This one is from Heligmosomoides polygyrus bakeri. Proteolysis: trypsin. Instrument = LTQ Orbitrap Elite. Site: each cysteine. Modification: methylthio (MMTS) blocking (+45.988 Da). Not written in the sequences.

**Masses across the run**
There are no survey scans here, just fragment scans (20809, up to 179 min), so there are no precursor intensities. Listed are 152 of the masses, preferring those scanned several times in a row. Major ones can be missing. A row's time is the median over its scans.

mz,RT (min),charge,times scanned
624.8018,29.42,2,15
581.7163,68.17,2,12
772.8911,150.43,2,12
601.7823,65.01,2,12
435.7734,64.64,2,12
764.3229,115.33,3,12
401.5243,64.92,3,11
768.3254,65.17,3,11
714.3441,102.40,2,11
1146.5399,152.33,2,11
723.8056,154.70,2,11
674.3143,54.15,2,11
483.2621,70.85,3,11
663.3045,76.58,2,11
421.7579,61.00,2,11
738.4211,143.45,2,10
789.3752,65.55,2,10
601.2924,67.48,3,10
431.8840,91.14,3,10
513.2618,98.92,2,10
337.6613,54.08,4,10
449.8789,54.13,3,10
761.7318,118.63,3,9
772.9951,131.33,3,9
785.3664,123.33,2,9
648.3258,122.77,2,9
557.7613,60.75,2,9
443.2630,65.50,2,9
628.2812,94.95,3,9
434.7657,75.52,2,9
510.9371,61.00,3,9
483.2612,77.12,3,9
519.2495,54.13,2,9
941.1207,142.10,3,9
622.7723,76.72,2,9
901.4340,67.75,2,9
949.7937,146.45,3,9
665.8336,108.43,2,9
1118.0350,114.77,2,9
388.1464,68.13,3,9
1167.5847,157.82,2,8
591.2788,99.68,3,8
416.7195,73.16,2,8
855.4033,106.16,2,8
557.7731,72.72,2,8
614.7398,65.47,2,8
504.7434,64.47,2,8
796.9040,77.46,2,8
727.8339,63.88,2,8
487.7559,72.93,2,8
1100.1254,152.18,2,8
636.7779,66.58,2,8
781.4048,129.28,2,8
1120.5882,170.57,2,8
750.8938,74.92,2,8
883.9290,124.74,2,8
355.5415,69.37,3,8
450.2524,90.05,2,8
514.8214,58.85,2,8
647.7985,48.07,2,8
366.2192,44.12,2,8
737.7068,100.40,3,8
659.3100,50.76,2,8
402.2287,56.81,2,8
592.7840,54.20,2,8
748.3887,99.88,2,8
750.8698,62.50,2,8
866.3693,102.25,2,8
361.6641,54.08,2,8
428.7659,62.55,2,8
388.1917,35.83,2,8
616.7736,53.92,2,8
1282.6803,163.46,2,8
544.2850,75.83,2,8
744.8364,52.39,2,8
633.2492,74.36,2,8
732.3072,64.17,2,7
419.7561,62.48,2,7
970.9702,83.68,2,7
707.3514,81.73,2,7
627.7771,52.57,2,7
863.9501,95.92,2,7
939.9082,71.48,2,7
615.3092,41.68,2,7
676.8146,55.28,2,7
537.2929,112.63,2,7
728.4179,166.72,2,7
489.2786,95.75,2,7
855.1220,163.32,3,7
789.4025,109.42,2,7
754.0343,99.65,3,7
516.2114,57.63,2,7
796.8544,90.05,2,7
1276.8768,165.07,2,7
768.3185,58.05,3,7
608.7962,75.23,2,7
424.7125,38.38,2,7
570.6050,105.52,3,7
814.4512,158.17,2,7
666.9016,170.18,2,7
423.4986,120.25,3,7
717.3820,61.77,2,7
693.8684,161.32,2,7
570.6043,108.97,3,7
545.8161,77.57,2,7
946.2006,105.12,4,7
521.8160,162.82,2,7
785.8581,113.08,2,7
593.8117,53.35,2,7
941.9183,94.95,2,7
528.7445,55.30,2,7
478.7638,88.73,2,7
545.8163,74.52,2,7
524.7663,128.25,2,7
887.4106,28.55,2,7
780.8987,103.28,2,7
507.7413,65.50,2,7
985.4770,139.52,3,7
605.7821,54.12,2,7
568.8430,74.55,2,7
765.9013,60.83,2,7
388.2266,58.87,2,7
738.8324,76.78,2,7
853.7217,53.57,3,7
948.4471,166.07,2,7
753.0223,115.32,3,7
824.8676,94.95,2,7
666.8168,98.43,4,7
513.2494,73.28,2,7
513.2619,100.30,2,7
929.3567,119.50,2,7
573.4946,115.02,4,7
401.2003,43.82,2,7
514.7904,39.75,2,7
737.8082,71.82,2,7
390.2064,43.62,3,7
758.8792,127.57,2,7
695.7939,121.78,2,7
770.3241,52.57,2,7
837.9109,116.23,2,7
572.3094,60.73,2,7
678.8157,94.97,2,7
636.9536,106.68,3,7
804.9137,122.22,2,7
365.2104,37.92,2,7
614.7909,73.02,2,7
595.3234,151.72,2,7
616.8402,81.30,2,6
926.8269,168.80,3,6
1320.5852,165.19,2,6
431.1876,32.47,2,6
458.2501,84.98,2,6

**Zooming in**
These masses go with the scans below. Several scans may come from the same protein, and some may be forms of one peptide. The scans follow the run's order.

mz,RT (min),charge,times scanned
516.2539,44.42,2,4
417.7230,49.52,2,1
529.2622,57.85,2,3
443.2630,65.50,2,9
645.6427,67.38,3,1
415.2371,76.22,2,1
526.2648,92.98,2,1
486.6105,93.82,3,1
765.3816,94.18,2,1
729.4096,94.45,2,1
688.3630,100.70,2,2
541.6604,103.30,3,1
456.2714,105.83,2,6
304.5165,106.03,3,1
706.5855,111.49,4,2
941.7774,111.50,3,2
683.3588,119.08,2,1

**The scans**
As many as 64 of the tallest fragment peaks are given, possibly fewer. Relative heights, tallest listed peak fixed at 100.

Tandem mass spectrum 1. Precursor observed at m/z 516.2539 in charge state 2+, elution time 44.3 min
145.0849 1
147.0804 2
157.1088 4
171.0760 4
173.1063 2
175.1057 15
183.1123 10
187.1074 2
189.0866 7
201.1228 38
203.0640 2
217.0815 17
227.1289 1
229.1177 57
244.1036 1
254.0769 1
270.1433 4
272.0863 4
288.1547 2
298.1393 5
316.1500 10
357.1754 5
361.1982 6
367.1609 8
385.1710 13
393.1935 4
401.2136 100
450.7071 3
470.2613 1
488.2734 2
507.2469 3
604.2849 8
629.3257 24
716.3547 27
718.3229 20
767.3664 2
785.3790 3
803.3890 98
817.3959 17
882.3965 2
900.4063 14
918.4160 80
Labelled peaks: y3+ at 401.2136, y5+ at 629.3257, y6+ at 716.3547, y7+ at 803.3890, y8+ at 918.4160, b2+ at 229.1177, b3+ at 316.1500, y1-H2O+ at 157.1088, y7-H2O+ at 785.3790, y7-H2O++ at 393.1935, y8-H2O+ at 900.4063, y8-H2O++ at 450.7071, b3-H2O+ at 298.1393, b4-H2O+ at 385.1710, a2+ at 201.1228, a3+ at 288.1547, precursor-H2O++ at 507.2469, internal DS at 203.0640
What it could be:
1) IDSSIDPER 99%
Source protein: Saposin B-type domain-containing protein (HPBE_LOCUS24235, A0A183GNG6)

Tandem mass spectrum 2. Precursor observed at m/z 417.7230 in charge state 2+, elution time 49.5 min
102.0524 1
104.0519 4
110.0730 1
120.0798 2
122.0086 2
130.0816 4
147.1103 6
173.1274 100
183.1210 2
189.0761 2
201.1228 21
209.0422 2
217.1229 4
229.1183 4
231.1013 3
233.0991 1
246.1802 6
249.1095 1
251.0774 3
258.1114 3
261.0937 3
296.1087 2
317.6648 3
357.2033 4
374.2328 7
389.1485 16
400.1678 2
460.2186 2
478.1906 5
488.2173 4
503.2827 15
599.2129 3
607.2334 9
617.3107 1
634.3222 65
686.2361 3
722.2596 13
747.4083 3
Labelled peaks: y1+ at 147.1103, y2+ at 246.1802, y3+ at 374.2328, y4+ at 503.2827, y5+ at 634.3222, y5++ at 317.6648, y6+ at 747.4083, b2+ at 201.1228, a2+ at 173.1274, internal MEQ at 389.1485, internal MEQV at 488.2173, imm(M) at 104.0519
What it could be:
1) SLMEQVK 99%
Source protein: Peptidase M12A domain-containing protein (HPBE_LOCUS10092, A0A183FQQ2)

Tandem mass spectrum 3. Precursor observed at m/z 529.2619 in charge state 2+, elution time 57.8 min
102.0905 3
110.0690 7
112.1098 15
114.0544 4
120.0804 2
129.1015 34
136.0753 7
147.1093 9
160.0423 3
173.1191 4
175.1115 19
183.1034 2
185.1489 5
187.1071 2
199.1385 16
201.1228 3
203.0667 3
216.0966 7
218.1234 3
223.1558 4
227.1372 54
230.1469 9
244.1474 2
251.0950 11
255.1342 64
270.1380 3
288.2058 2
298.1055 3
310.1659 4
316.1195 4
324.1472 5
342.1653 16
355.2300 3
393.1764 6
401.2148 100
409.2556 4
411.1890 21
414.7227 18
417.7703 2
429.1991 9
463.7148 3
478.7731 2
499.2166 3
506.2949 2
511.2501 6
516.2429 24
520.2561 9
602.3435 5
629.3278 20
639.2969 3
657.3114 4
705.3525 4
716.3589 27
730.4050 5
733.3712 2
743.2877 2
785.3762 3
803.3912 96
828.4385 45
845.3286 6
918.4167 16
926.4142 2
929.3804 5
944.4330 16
Compared with scan 1, this peptide measures about 26.02 Da heavier. The peaks in common include that scan's y3+, y5+, y6+, y7+ and y8+. Shifted by that mass: that scan's b2+ to 255.1342, b3+ to 342.1653.
Labelled peaks: y3+ at 401.2148, y4+ at 516.2429, y5+ at 629.3278, y6+ at 716.3589, y7+ at 803.3912, y8+ at 918.4167, b2+ at 255.1342, b3+ at 342.1653, b4+ at 429.1991, b6+ at 657.3114, y4-NH3+ at 499.2166, y7-H2O+ at 785.3762, b4-H2O+ at 411.1890, b6-H2O+ at 639.2969, a2+ at 227.1372, precursor-H2O++ at 520.2561, internal SI at 201.1228, internal DS at 203.0667
What it could be:
1) (+26.02)-IDSSIDPER 75%
Source protein: Saposin B-type domain-containing protein (HPBE_LOCUS24235, A0A183GNG6), if the peptide is right

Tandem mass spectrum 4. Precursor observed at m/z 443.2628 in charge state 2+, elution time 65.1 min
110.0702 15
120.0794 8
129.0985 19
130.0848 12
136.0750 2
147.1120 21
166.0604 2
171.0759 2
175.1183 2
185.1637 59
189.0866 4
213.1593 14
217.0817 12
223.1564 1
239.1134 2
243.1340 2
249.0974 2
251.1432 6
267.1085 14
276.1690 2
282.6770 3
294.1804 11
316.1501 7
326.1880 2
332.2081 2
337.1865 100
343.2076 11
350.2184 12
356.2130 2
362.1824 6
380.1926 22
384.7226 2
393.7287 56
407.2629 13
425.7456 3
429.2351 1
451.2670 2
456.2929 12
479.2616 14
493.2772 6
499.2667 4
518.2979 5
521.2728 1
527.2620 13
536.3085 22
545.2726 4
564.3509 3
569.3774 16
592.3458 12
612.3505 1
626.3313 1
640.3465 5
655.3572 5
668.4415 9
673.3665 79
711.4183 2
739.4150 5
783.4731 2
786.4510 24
Labelled peaks: y1+ at 147.1120, y2+ at 294.1804, y3+ at 407.2629, y4+ at 536.3085, y5+ at 673.3665, y5++ at 337.1865, y6+ at 786.4510, y6++ at 393.7287, b2+ at 213.1593, b3+ at 350.2184, b4+ at 479.2616, b5+ at 592.3458, b6+ at 739.4150, y1-NH3+ at 130.0848, y2-H2O+ at 276.1690, y4-H2O+ at 518.2979, y5-H2O+ at 655.3572, y6-H2O++ at 384.7226, b3-H2O+ at 332.2081, a2+ at 185.1637, a4+ at 451.2670, a5+ at 564.3509, a6+ at 711.4183, internal HE-CO at 239.1134, internal EL at 243.1340, internal HE-H2O at 249.0974, internal HE at 267.1085, internal LHE-H2O at 362.1824, internal LHE at 380.1926, internal LHEL at 493.2772, internal HELF at 527.2620, imm(H) at 110.0702, imm(F) at 120.0794
What it could be:
1) VLHELFK 99%
Source protein: Saposin B-type domain-containing protein (HPBE_LOCUS24235, A0A183GNG6)

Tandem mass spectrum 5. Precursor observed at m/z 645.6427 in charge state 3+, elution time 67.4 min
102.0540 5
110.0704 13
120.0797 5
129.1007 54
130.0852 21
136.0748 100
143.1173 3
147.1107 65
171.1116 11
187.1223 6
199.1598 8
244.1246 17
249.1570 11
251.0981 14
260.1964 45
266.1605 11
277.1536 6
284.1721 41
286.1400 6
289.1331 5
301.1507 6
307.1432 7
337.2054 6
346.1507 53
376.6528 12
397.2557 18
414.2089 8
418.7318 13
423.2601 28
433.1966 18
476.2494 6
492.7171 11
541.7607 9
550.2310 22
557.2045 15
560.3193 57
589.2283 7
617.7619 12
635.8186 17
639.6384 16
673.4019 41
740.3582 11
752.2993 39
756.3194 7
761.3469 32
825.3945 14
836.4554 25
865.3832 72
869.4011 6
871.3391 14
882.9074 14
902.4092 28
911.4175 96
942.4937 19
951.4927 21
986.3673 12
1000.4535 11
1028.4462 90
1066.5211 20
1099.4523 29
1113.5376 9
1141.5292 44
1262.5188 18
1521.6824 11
Labelled peaks: y1+ at 147.1107, y2+ at 284.1721, y3+ at 397.2557, y4+ at 560.3193, y5+ at 673.4019, y5++ at 337.2054, y7+ at 951.4927, y7++ at 476.2494, y8+ at 1066.5211, y12+ at 1521.6824, y12++ at 761.3469, y13++ at 825.3945, y14++ at 882.9074, y15++ at 911.4175, b2+ at 171.1116, b3+ at 286.1400, b7+ at 740.3582, b8+ at 869.4011, b9++ at 492.7171, b10+ at 1099.4523, b10++ at 550.2310, b11+ at 1262.5188, y1-H2O+ at 129.1007, y1-NH3+ at 130.0852, y2-H2O+ at 266.1605, y15-H2O++ at 902.4092, a2+ at 143.1173, precursor-H2O+++ at 639.6384, internal YI at 277.1536, internal GDK at 301.1507, imm(E) at 102.0540, imm(H) at 110.0704, imm(Y) at 136.0748
What it could be:
1) IGDKPDNEDDYIYLHK 99%
Source protein: Peptidase M12A domain-containing protein (HPBE_LOCUS10092, A0A183FQQ2)

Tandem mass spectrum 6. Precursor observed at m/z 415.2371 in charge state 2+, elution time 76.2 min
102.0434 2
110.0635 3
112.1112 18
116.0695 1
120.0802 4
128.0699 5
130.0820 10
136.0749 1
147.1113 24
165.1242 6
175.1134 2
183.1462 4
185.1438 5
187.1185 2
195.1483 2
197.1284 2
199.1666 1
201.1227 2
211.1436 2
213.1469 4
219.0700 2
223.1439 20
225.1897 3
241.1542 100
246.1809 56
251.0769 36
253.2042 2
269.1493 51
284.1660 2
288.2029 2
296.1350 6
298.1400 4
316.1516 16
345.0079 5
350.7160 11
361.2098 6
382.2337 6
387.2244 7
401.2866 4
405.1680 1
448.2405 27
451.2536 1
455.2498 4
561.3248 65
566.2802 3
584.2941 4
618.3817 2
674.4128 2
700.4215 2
Labelled peaks: y1+ at 147.1113, y2+ at 246.1809, y3+ at 361.2098, y4+ at 448.2405, y5+ at 561.3248, y6+ at 674.4128, b2+ at 269.1493, b3+ at 382.2337, b5+ at 584.2941, b4-H2O+ at 451.2536, b5-H2O+ at 566.2802, a1+ at 128.0699, a2+ at 241.1542, internal LS at 201.1227, internal LSD-H2O at 298.1400, internal LSD at 316.1516
What it could be:
1) (+26.02)-ELLSDVK 85%
Source protein: Saposin B-type domain-containing protein (HPBE_LOCUS24235, A0A183GNG6)

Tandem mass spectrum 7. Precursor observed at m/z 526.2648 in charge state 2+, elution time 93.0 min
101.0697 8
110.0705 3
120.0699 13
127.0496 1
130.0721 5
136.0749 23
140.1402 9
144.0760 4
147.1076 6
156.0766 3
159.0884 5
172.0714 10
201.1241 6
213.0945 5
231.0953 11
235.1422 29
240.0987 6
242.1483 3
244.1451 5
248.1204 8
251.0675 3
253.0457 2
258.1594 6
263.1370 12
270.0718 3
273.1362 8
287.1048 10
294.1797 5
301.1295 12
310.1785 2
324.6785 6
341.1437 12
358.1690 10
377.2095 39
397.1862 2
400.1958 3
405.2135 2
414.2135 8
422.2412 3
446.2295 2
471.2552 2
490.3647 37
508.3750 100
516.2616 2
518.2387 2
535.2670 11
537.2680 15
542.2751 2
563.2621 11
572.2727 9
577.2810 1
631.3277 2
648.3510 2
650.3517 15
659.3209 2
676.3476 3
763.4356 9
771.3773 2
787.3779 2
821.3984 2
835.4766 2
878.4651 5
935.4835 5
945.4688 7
Labelled peaks: y2+ at 294.1797, y3+ at 422.2412, y4+ at 537.2680, y5+ at 650.3517, y6+ at 763.4356, y7+ at 878.4651, y8+ at 935.4835, b2+ at 172.0714, y3-NH3+ at 405.2135, b3-NH3+ at 270.0718, a2+ at 144.0760, precursor-H2O++ at 516.2616, imm(Q) at 101.0697
What it could be:
1) NGDLLDQFK picked at isotope +2 85%
Source protein: Thioredoxin domain-containing protein (HPBE_LOCUS20885, A0A183GEU8)

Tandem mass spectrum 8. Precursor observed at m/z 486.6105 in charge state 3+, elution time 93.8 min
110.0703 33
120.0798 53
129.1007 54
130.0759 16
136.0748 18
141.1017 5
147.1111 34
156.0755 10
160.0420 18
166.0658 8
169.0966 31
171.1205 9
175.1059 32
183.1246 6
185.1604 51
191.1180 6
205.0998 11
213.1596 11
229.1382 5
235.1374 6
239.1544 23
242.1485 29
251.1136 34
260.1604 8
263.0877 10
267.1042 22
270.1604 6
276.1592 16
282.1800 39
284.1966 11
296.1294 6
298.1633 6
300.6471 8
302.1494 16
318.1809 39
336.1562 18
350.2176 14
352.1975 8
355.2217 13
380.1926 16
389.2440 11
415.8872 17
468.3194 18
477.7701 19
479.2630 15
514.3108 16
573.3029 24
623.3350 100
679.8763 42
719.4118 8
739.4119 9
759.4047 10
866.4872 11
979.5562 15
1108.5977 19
Compared with scan 4, the neutral mass is about 572.30 Da heavier. The peaks in common include scan 4's b2+, b3+, b4+, b6+ and y1+. Shifted by that mass, divided by the ion's charge: that scan's y2+ to 866.4872 (y6+ here), y3+ to 979.5562 (y7+ here), y4+ to 1108.5977 (y8+ here), y5++ to 623.3350 (y9++ here), y6++ to 679.8763 (y10++ here).
Labelled peaks: y1+ at 147.1111, y2+ at 276.1592, y3+ at 389.2440, y5+ at 719.4118, y6+ at 866.4872, y7+ at 979.5562, y8+ at 1108.5977, y9++ at 623.3350, y10++ at 679.8763, b2+ at 213.1596, b3+ at 350.2176, b4+ at 479.2630, b6+ at 739.4119, y1-H2O+ at 129.1007, y4-H2O+ at 573.3029, internal LHE at 380.1926, imm(H) at 110.0703, imm(F) at 120.0798
What it could be:
1) VLHELFKW(+15.99)IEK 75%
Source protein: Saposin B-type domain-containing protein (HPBE_LOCUS24235, A0A183GNG6), if the peptide is right

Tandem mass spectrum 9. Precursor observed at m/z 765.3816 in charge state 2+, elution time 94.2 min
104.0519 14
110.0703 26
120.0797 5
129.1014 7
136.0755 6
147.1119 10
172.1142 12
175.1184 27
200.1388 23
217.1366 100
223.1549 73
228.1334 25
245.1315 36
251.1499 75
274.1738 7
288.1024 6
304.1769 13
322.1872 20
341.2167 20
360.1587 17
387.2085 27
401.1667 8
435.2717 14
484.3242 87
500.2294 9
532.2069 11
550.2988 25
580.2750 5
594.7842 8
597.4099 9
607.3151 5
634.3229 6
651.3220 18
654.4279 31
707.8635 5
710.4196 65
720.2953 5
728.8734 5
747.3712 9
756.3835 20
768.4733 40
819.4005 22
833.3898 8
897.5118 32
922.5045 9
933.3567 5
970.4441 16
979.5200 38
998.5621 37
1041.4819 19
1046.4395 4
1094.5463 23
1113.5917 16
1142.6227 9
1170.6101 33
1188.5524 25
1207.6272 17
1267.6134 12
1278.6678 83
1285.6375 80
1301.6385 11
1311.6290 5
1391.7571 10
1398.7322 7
Labelled peaks: y1+ at 175.1184, y4+ at 484.3242, y5+ at 597.4099, y6+ at 654.4279, y7+ at 768.4733, y8+ at 897.5118, y9+ at 998.5621, y10+ at 1113.5917, y11+ at 1170.6101, y12+ at 1285.6375, y13+ at 1398.7322, b2+ at 245.1315, b3+ at 360.1587, b5+ at 532.2069, b9+ at 933.3567, b10+ at 1046.4395, y12-H2O+ at 1267.6134, y12-H2O++ at 634.3229, a2+ at 217.1366, precursor-H2O++ at 756.3835, internal LDGD at 401.1667, imm(M) at 104.0519
What it could be:
1) MLDGDTENGLPLVR 99%
Source protein: NTR domain-containing protein (HPBE_LOCUS16109, A0A183G3U2)

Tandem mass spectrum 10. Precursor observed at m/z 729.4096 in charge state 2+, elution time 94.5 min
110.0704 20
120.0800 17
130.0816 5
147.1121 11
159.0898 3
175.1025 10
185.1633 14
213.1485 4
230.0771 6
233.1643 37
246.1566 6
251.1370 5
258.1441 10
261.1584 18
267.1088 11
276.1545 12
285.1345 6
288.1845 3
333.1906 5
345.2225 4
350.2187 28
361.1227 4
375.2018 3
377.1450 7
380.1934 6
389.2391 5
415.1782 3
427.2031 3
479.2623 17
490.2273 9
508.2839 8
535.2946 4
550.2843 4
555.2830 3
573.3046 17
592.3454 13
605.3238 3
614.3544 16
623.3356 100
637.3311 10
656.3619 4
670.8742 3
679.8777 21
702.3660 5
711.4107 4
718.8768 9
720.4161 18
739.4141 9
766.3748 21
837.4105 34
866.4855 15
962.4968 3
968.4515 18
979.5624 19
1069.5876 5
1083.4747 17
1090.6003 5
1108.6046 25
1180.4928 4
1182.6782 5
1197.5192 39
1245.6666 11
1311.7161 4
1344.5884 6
Compared with scan 4, this peptide measures about 572.29 Da heavier. Recurring here: that scan's b3+, b4+, b5+, b6+ and y1+. Moved by the same mass, divided by the ion's charge: that scan's y2+ to 866.4855 (y6+ here), y3+ to 979.5624 (y7+ here), y4+ to 1108.6046 (y8+ here), y5+ to 1245.6666 (y9+ here), y5++ to 623.3356 (y9++ here).
Labelled peaks: y1+ at 147.1121, y2+ at 276.1545, y3+ at 389.2391, y6+ at 866.4855, y7+ at 979.5624, y8+ at 1108.6046, y9+ at 1245.6666, y9++ at 623.3356, y10++ at 679.8777, b3+ at 350.2187, b4+ at 479.2623, b5+ at 592.3454, b6+ at 739.4141, b8+ at 1069.5876, b8++ at 535.2946, b9+ at 1182.6782, b10+ at 1311.7161, b10++ at 656.3619, y2-H2O+ at 258.1441, y4-H2O+ at 573.3046, y8-H2O+ at 1090.6003, y10-H2O++ at 670.8742, a2+ at 185.1633, precursor-H2O++ at 720.4161, internal LF-CO at 233.1643, internal LF at 261.1584, internal HE at 267.1088, internal LHE at 380.1934, imm(H) at 110.0704, imm(F) at 120.0800, imm(W) at 159.0898
What it could be:
1) VLHELFKW(+15.99)IEK 75%
Source protein: Saposin B-type domain-containing protein (HPBE_LOCUS24235, A0A183GNG6), if the peptide is right

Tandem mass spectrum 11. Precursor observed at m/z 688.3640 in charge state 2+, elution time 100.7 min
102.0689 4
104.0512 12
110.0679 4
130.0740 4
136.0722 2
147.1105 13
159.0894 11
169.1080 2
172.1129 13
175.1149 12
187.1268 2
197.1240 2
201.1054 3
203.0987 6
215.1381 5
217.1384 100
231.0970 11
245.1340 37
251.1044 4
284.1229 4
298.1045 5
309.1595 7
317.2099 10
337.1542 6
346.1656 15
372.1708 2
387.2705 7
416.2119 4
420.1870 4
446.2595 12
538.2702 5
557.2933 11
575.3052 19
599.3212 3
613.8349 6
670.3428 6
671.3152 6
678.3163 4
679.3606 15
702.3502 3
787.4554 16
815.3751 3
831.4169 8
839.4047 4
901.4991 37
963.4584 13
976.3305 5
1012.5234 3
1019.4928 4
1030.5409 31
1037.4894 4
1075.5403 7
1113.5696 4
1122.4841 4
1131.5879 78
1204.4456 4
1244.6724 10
Labelled peaks: y1+ at 147.1105, y4+ at 446.2595, y5+ at 575.3052, y7+ at 787.4554, y8+ at 901.4991, y9+ at 1030.5409, y10+ at 1131.5879, y11+ at 1244.6724, b2+ at 245.1340, y5-H2O+ at 557.2933, y9-H2O+ at 1012.5234, y10-H2O+ at 1113.5696, y11-H2O++ at 613.8349, a2+ at 217.1384, precursor-H2O++ at 679.3606, internal LT at 215.1381, internal TE at 231.0970, imm(M) at 104.0512
What it could be:
1) MLTENVIEEAVK 90%
Source protein: Saposin B-type domain-containing protein (HPBE_LOCUS24235, A0A183GNG6)

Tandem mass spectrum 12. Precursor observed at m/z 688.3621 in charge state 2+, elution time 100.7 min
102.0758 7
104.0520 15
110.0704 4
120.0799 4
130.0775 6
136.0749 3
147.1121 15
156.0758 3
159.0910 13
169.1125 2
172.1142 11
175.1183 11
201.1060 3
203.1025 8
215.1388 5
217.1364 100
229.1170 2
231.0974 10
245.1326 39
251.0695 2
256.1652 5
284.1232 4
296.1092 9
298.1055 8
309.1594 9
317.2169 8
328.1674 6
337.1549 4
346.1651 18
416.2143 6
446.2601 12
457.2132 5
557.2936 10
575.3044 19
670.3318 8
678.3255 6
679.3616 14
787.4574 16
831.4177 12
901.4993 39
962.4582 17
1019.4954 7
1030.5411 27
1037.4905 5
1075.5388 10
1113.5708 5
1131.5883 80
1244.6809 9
Same precursor as scan 11 and at about the same time. Recurring here: scan 11's y1+, y4+, y5+, y7+, y8+, y9+, y10+ and y11+.
Labelled peaks: y1+ at 147.1121, y3+ at 317.2169, y4+ at 446.2601, y5+ at 575.3044, y7+ at 787.4574, y8+ at 901.4993, y9+ at 1030.5411, y10+ at 1131.5883, y11+ at 1244.6809, b2+ at 245.1326, y5-H2O+ at 557.2936, y10-H2O+ at 1113.5708, b3-H2O+ at 328.1674, b4-H2O+ at 457.2132, a2+ at 217.1364, precursor-H2O++ at 679.3616, internal TE-CO at 203.1025, internal LT at 215.1388, internal TE at 231.0974, imm(M) at 104.0520
What it could be:
1) MLTENVIEEAVK 99%
Source protein: Saposin B-type domain-containing protein (HPBE_LOCUS24235, A0A183GNG6)

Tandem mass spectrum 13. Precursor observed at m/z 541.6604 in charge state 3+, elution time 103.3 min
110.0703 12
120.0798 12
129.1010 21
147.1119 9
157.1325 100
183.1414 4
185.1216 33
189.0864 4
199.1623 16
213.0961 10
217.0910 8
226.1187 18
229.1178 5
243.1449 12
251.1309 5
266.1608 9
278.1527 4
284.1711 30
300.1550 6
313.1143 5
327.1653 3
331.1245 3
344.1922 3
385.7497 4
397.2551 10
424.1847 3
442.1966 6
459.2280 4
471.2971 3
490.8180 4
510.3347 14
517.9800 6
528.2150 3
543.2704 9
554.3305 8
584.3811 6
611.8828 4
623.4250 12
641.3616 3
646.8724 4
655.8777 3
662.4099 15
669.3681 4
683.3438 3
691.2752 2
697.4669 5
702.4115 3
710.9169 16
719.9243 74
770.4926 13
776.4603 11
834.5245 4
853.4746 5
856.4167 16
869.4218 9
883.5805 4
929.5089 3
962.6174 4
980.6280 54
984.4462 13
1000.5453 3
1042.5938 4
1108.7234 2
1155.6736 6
Labelled peaks: y1+ at 147.1119, y2+ at 284.1711, y3+ at 397.2551, y4+ at 510.3347, y5+ at 623.4250, y6+ at 770.4926, y6++ at 385.7497, y7+ at 883.5805, y8+ at 980.6280, y8++ at 490.8180, y9+ at 1108.7234, y10++ at 611.8828, y11++ at 662.4099, y12++ at 719.9243, y13++ at 776.4603, y13+++ at 517.9800, b3+ at 300.1550, b8+ at 853.4746, b9+ at 1000.5453, y1-H2O+ at 129.1010, y2-H2O+ at 266.1608, y12-H2O++ at 710.9169, a2+ at 157.1325, internal LD at 229.1178, internal NK at 243.1449, internal DTN-H2O at 313.1143, internal DTN at 331.1245, internal TNK at 344.1922, internal PIFL at 471.2971, internal PIFLL at 584.3811, internal PIFLLI at 697.4669, imm(H) at 110.0703, imm(F) at 120.0798
What it could be:
1) ALDTNKPIFLLIHK 99%
Source protein: Thioredoxin domain-containing protein (HPBE_LOCUS20885, A0A183GEU8)

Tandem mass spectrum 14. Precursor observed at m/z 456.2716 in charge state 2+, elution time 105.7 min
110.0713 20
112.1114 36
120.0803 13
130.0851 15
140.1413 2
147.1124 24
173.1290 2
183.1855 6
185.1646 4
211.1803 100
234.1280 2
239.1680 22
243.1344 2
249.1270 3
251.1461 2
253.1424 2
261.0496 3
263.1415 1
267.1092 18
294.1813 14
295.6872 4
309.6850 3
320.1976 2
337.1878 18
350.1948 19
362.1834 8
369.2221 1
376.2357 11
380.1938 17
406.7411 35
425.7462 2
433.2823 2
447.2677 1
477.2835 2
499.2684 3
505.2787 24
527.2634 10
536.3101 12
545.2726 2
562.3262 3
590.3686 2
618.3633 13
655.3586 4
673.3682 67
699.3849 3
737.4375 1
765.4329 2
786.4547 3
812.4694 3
Compared with scan 4, this peptide measures about 26.02 Da heavier. Recurring here: scan 4's y1+, y2+, y4+, y5+, y5++ and y6+. Shifted by that mass: scan 4's b3+ to 376.2357, b4+ to 505.2787, b5+ to 618.3633, b6+ to 765.4329.
Labelled peaks: y1+ at 147.1124, y2+ at 294.1813, y4+ at 536.3101, y5+ at 673.3682, y5++ at 337.1878, y6+ at 786.4547, b3+ at 376.2357, b4+ at 505.2787, b4++ at 253.1424, b5+ at 618.3633, b5++ at 309.6850, b6+ at 765.4329, y1-NH3+ at 130.0851, y5-H2O+ at 655.3586, a2+ at 211.1803, a4+ at 477.2835, a5+ at 590.3686, a6+ at 737.4375, precursor-H2O++ at 447.2677, internal EL at 243.1344, internal HE at 267.1092, internal LHE-H2O at 362.1834, internal LHE at 380.1938, internal HELF at 527.2634, imm(H) at 110.0713, imm(F) at 120.0803
What it could be:
1) (+26.02)-VLHELFK 55%
Source protein: Saposin B-type domain-containing protein (HPBE_LOCUS24235, A0A183GNG6), if the peptide is right

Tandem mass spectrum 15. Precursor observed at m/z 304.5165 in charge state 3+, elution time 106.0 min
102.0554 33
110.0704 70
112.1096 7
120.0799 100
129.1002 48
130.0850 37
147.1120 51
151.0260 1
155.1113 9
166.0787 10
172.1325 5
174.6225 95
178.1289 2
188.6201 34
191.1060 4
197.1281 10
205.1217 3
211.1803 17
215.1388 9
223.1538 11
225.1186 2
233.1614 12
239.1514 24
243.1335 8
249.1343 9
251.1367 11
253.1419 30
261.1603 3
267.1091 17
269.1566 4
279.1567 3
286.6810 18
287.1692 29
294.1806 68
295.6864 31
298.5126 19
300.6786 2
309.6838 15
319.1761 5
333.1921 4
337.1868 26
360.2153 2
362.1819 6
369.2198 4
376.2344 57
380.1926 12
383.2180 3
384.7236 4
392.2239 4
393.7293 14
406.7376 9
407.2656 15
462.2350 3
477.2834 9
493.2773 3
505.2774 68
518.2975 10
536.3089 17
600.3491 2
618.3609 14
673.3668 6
Against scan 4, this peptide measures about 26.02 Da heavier. Recurring here: scan 4's y1+, y2+, y3+, y4+, y5+, y5++ and y6++. Moved by the same mass: that scan's b3+ to 376.2344, b4+ to 505.2774, b5+ to 618.3609.
Labelled peaks: y1+ at 147.1120, y2+ at 294.1806, y3+ at 407.2656, y4+ at 536.3089, y5+ at 673.3668, y5++ at 337.1868, y6++ at 393.7293, b3+ at 376.2344, b3++ at 188.6201, b4+ at 505.2774, b4++ at 253.1419, b5+ at 618.3609, b5++ at 309.6838, b6++ at 383.2180, y1-NH3+ at 130.0850, y4-H2O+ at 518.2975, y6-H2O++ at 384.7236, b5-H2O+ at 600.3491, b5-H2O++ at 300.6786, a2+ at 211.1803, a4+ at 477.2834, precursor-H2O+++ at 298.5126, internal EL-CO at 215.1388, internal EL at 243.1335, internal LF at 261.1603, internal HE at 267.1091, internal LHE-H2O at 362.1819, internal LHE at 380.1926, internal LHEL at 493.2773, imm(E) at 102.0554, imm(H) at 110.0704, imm(F) at 120.0799
What it could be:
1) (+26.02)-VLHELFK 90%
Source protein: Saposin B-type domain-containing protein (HPBE_LOCUS24235, A0A183GNG6)

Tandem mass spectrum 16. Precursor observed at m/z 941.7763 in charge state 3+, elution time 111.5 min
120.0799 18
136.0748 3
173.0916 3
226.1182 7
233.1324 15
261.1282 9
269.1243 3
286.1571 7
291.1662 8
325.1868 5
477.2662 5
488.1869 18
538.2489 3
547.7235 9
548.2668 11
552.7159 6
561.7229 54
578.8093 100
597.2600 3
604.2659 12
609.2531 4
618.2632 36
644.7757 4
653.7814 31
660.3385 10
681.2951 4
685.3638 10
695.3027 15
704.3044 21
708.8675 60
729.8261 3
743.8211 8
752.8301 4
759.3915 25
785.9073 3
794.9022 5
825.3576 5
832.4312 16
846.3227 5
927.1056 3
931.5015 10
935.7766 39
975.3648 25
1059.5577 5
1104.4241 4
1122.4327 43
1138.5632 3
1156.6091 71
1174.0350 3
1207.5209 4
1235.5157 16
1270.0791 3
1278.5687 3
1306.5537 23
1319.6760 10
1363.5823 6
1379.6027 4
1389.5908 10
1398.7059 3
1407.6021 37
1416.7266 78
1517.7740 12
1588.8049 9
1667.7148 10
Labelled peaks: y3+ at 291.1662, y5+ at 477.2662, y7+ at 685.3638, y8+ at 832.4312, y9+ at 931.5015, y10+ at 1059.5577, y11+ at 1156.6091, y11++ at 578.8093, y12+ at 1319.6760, y12++ at 660.3385, y13+ at 1416.7266, y13++ at 708.8675, y14+ at 1517.7740, y14++ at 759.3915, y15+ at 1588.8049, y15++ at 794.9022, b8+ at 846.3227, b9+ at 975.3648, b9++ at 488.1869, b10+ at 1122.4327, b10++ at 561.7229, b11+ at 1235.5157, b11++ at 618.2632, b12+ at 1306.5537, b12++ at 653.7814, b13+ at 1407.6021, b13++ at 704.3044, b14++ at 752.8301, b15+ at 1667.7148, b21++ at 1174.0350, y13-H2O+ at 1398.7059, y15-H2O++ at 785.9073, b2-NH3+ at 269.1243, b10-H2O+ at 1104.4241, b10-H2O++ at 552.7159, b11-H2O++ at 609.2531, b12-H2O++ at 644.7757, b13-H2O+ at 1389.5908, b13-H2O++ at 695.3027, b14-H2O++ at 743.8211, b15-H2O++ at 825.3576, a11+ at 1207.5209, a13+ at 1379.6027, precursor-H2O+++ at 935.7766, internal AT at 173.0916, internal PQ at 226.1182, internal PQV at 325.1868, imm(F) at 120.0799, imm(Y) at 136.0748
What it could be:
1) ERPAGCGEEFLATPYPQVFHASVGSK 75%

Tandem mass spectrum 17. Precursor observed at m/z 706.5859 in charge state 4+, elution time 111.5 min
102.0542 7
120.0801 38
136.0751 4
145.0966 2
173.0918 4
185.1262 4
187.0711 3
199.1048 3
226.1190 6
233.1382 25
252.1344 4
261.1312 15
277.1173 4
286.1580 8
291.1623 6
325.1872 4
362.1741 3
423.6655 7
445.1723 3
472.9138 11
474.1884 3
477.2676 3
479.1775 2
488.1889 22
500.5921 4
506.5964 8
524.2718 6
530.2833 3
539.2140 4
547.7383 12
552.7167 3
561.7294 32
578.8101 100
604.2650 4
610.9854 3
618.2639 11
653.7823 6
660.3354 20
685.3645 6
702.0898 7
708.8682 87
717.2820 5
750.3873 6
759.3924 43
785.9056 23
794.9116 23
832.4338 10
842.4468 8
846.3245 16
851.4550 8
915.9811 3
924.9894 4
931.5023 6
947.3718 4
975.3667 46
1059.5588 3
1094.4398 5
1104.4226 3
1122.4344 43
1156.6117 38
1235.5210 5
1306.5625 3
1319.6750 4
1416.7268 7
Labelled peaks: y5+ at 477.2676, y7+ at 685.3645, y8+ at 832.4338, y9+ at 931.5023, y10+ at 1059.5588, y10++ at 530.2833, y11+ at 1156.6117, y11++ at 578.8101, y12+ at 1319.6750, y12++ at 660.3354, y13+ at 1416.7268, y13++ at 708.8682, y13+++ at 472.9138, y14++ at 759.3924, y14+++ at 506.5964, y15++ at 794.9116, y16++ at 851.4550, y17++ at 924.9894, b7+ at 717.2820, b8+ at 846.3245, b8++ at 423.6655, b9+ at 975.3667, b9++ at 488.1889, b10+ at 1122.4344, b11+ at 1235.5210, b11++ at 618.2639, b12+ at 1306.5625, b12++ at 653.7823, y14-H2O++ at 750.3873, y15-H2O++ at 785.9056, y16-H2O++ at 842.4468, y17-H2O++ at 915.9811, b9-H2O++ at 479.1775, b10-H2O+ at 1104.4226, b10-H2O++ at 552.7167, a1+ at 102.0542, a9+ at 947.3718, a10+ at 1094.4398, precursor-H2O++++ at 702.0898, internal AT-CO at 145.0966, internal AT at 173.0918, internal GE at 187.0711, internal PQ at 226.1190, internal EF at 277.1173, internal PQV at 325.1872, internal TPY at 362.1741, imm(F) at 120.0801, imm(Y) at 136.0751
What it could be:
1) ERPAGCGEEFLATPYPQVFHASVGSK 75%

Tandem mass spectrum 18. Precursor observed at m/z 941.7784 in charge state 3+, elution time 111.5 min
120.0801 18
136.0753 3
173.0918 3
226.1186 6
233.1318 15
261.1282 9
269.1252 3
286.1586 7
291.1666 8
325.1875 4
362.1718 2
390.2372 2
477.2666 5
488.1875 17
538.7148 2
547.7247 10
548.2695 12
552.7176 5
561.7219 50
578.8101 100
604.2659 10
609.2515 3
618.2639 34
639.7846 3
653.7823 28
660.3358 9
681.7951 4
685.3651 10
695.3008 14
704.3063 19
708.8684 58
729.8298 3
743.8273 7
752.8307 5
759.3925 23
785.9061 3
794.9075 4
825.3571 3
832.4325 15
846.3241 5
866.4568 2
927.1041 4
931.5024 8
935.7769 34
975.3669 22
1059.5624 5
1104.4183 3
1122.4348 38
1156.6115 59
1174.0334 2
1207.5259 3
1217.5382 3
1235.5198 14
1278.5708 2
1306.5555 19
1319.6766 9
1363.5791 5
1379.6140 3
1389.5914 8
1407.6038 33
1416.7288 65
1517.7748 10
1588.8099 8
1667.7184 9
Labelled peaks: y3+ at 291.1666, y4+ at 390.2372, y5+ at 477.2666, y7+ at 685.3651, y8+ at 832.4325, y9+ at 931.5024, y10+ at 1059.5624, y11+ at 1156.6115, y11++ at 578.8101, y12+ at 1319.6766, y12++ at 660.3358, y13+ at 1416.7288, y13++ at 708.8684, y14+ at 1517.7748, y14++ at 759.3925, y15+ at 1588.8099, y15++ at 794.9075, b8+ at 846.3241, b9+ at 975.3669, b9++ at 488.1875, b10+ at 1122.4348, b10++ at 561.7219, b11+ at 1235.5198, b11++ at 618.2639, b12+ at 1306.5555, b12++ at 653.7823, b13+ at 1407.6038, b13++ at 704.3063, b14++ at 752.8307, b15+ at 1667.7184, b21++ at 1174.0334, y15-H2O++ at 785.9061, b2-NH3+ at 269.1252, b10-H2O+ at 1104.4183, b10-H2O++ at 552.7176, b13-H2O+ at 1389.5914, b13-H2O++ at 695.3008, b14-H2O++ at 743.8273, b15-H2O++ at 825.3571, a11+ at 1207.5259, a13+ at 1379.6140, precursor-H2O+++ at 935.7769, internal AT at 173.0918, internal PQ at 226.1186, internal PQV at 325.1875, internal TPY at 362.1718, imm(F) at 120.0801, imm(Y) at 136.0753
What it could be:
1) ERPAGCGEEFLATPYPQVFHASVGSK 75%

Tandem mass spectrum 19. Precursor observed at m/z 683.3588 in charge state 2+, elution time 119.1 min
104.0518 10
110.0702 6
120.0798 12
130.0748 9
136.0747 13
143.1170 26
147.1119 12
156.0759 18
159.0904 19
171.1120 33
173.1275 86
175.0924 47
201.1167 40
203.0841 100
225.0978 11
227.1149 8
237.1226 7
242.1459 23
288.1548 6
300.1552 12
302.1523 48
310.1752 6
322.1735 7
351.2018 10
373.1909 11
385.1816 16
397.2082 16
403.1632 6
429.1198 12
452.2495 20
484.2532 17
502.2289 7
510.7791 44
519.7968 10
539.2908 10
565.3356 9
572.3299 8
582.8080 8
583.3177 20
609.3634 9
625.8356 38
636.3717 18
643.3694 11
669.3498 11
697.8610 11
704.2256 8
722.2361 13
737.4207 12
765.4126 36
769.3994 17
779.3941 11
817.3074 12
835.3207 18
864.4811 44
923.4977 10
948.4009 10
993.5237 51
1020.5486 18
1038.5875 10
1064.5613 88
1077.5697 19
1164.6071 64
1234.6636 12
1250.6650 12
Labelled peaks: y1+ at 147.1119, y3+ at 351.2018, y4+ at 452.2495, y5+ at 565.3356, y6+ at 636.3717, y7+ at 765.4126, y8+ at 864.4811, y9+ at 993.5237, y10+ at 1064.5613, y12+ at 1234.6636, b2+ at 203.0841, b3+ at 302.1523, b4+ at 373.1909, b5+ at 502.2289, y6-NH3++ at 310.1752, a2+ at 175.0924, internal AV-CO at 143.1170, internal AV at 171.1120, internal VAE at 300.1552, imm(M) at 104.0518, imm(F) at 120.0798
What it could be:
1) MAVAEVEALTGFK 99%
Source protein: NTR domain-containing protein (HPBE_LOCUS16109, A0A183G3U2)

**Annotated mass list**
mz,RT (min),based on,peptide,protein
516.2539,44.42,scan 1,IDSSIDPER,Saposin B-type domain-containing protein (A0A183GNG6)
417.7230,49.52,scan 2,SLMEQVK,Peptidase M12A domain-containing protein (A0A183FQQ2)
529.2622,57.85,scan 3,(+26.02)-IDSSIDPER (uncertain),"Saposin B-type domain-containing protein (A0A183GNG6), if the peptide is right"
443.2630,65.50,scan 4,VLHELFK,Saposin B-type domain-containing protein (A0A183GNG6)
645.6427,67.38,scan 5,IGDKPDNEDDYIYLHK,Peptidase M12A domain-containing protein (A0A183FQQ2)
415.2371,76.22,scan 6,(+26.02)-ELLSDVK,Saposin B-type domain-containing protein (A0A183GNG6)
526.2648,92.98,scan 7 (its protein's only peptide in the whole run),NGDLLDQFK picked at isotope +2,Thioredoxin domain-containing protein (A0A183GEU8) (rests on one peptide)
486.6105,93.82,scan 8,VLHELFKW(+15.99)IEK (uncertain),"Saposin B-type domain-containing protein (A0A183GNG6), if the peptide is right"
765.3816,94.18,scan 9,MLDGDTENGLPLVR,NTR domain-containing protein (A0A183G3U2)
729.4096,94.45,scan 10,VLHELFKW(+15.99)IEK (uncertain),"Saposin B-type domain-containing protein (A0A183GNG6), if the peptide is right"
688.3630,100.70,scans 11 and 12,MLTENVIEEAVK,Saposin B-type domain-containing protein (A0A183GNG6)
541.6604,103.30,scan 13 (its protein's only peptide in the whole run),ALDTNKPIFLLIHK,Thioredoxin domain-containing protein (A0A183GEU8) (rests on one peptide)
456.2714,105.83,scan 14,(+26.02)-VLHELFK (uncertain),"Saposin B-type domain-containing protein (A0A183GNG6), if the peptide is right"
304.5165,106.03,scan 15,(+26.02)-VLHELFK,Saposin B-type domain-containing protein (A0A183GNG6)
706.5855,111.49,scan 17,ERPAGCGEEFLATPYPQVFHASVGSK (uncertain),-
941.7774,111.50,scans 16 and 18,ERPAGCGEEFLATPYPQVFHASVGSK (uncertain),-
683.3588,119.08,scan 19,MAVAEVEALTGFK,NTR domain-containing protein (A0A183G3U2)

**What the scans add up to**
- Scans 1, 4, 6, 11, 12 and 15: 4 peptides of Saposin B-type domain-containing protein (HPBE_LOCUS24235, A0A183GNG6). These scans cover residues 33-39, 47-58, 81-87 and 92-100 of its 127 residues. Scans 3, 8, 10 and 14 may belong here too.
- Scans 2 and 5: 2 peptides of Peptidase M12A domain-containing protein (HPBE_LOCUS10092, A0A183FQQ2). These scans cover residues 24-39 and 59-65 of its 105 residues.
- Scans 7 and 13: 2 peptides of Thioredoxin domain-containing protein (HPBE_LOCUS20885, A0A183GEU8). These scans cover residues 56-69 and 130-138 of its 175 residues.
- Scans 9 and 19: 2 peptides of NTR domain-containing protein (HPBE_LOCUS16109, A0A183G3U2). These scans cover residues 543-556 and 691-703 of its 791 residues.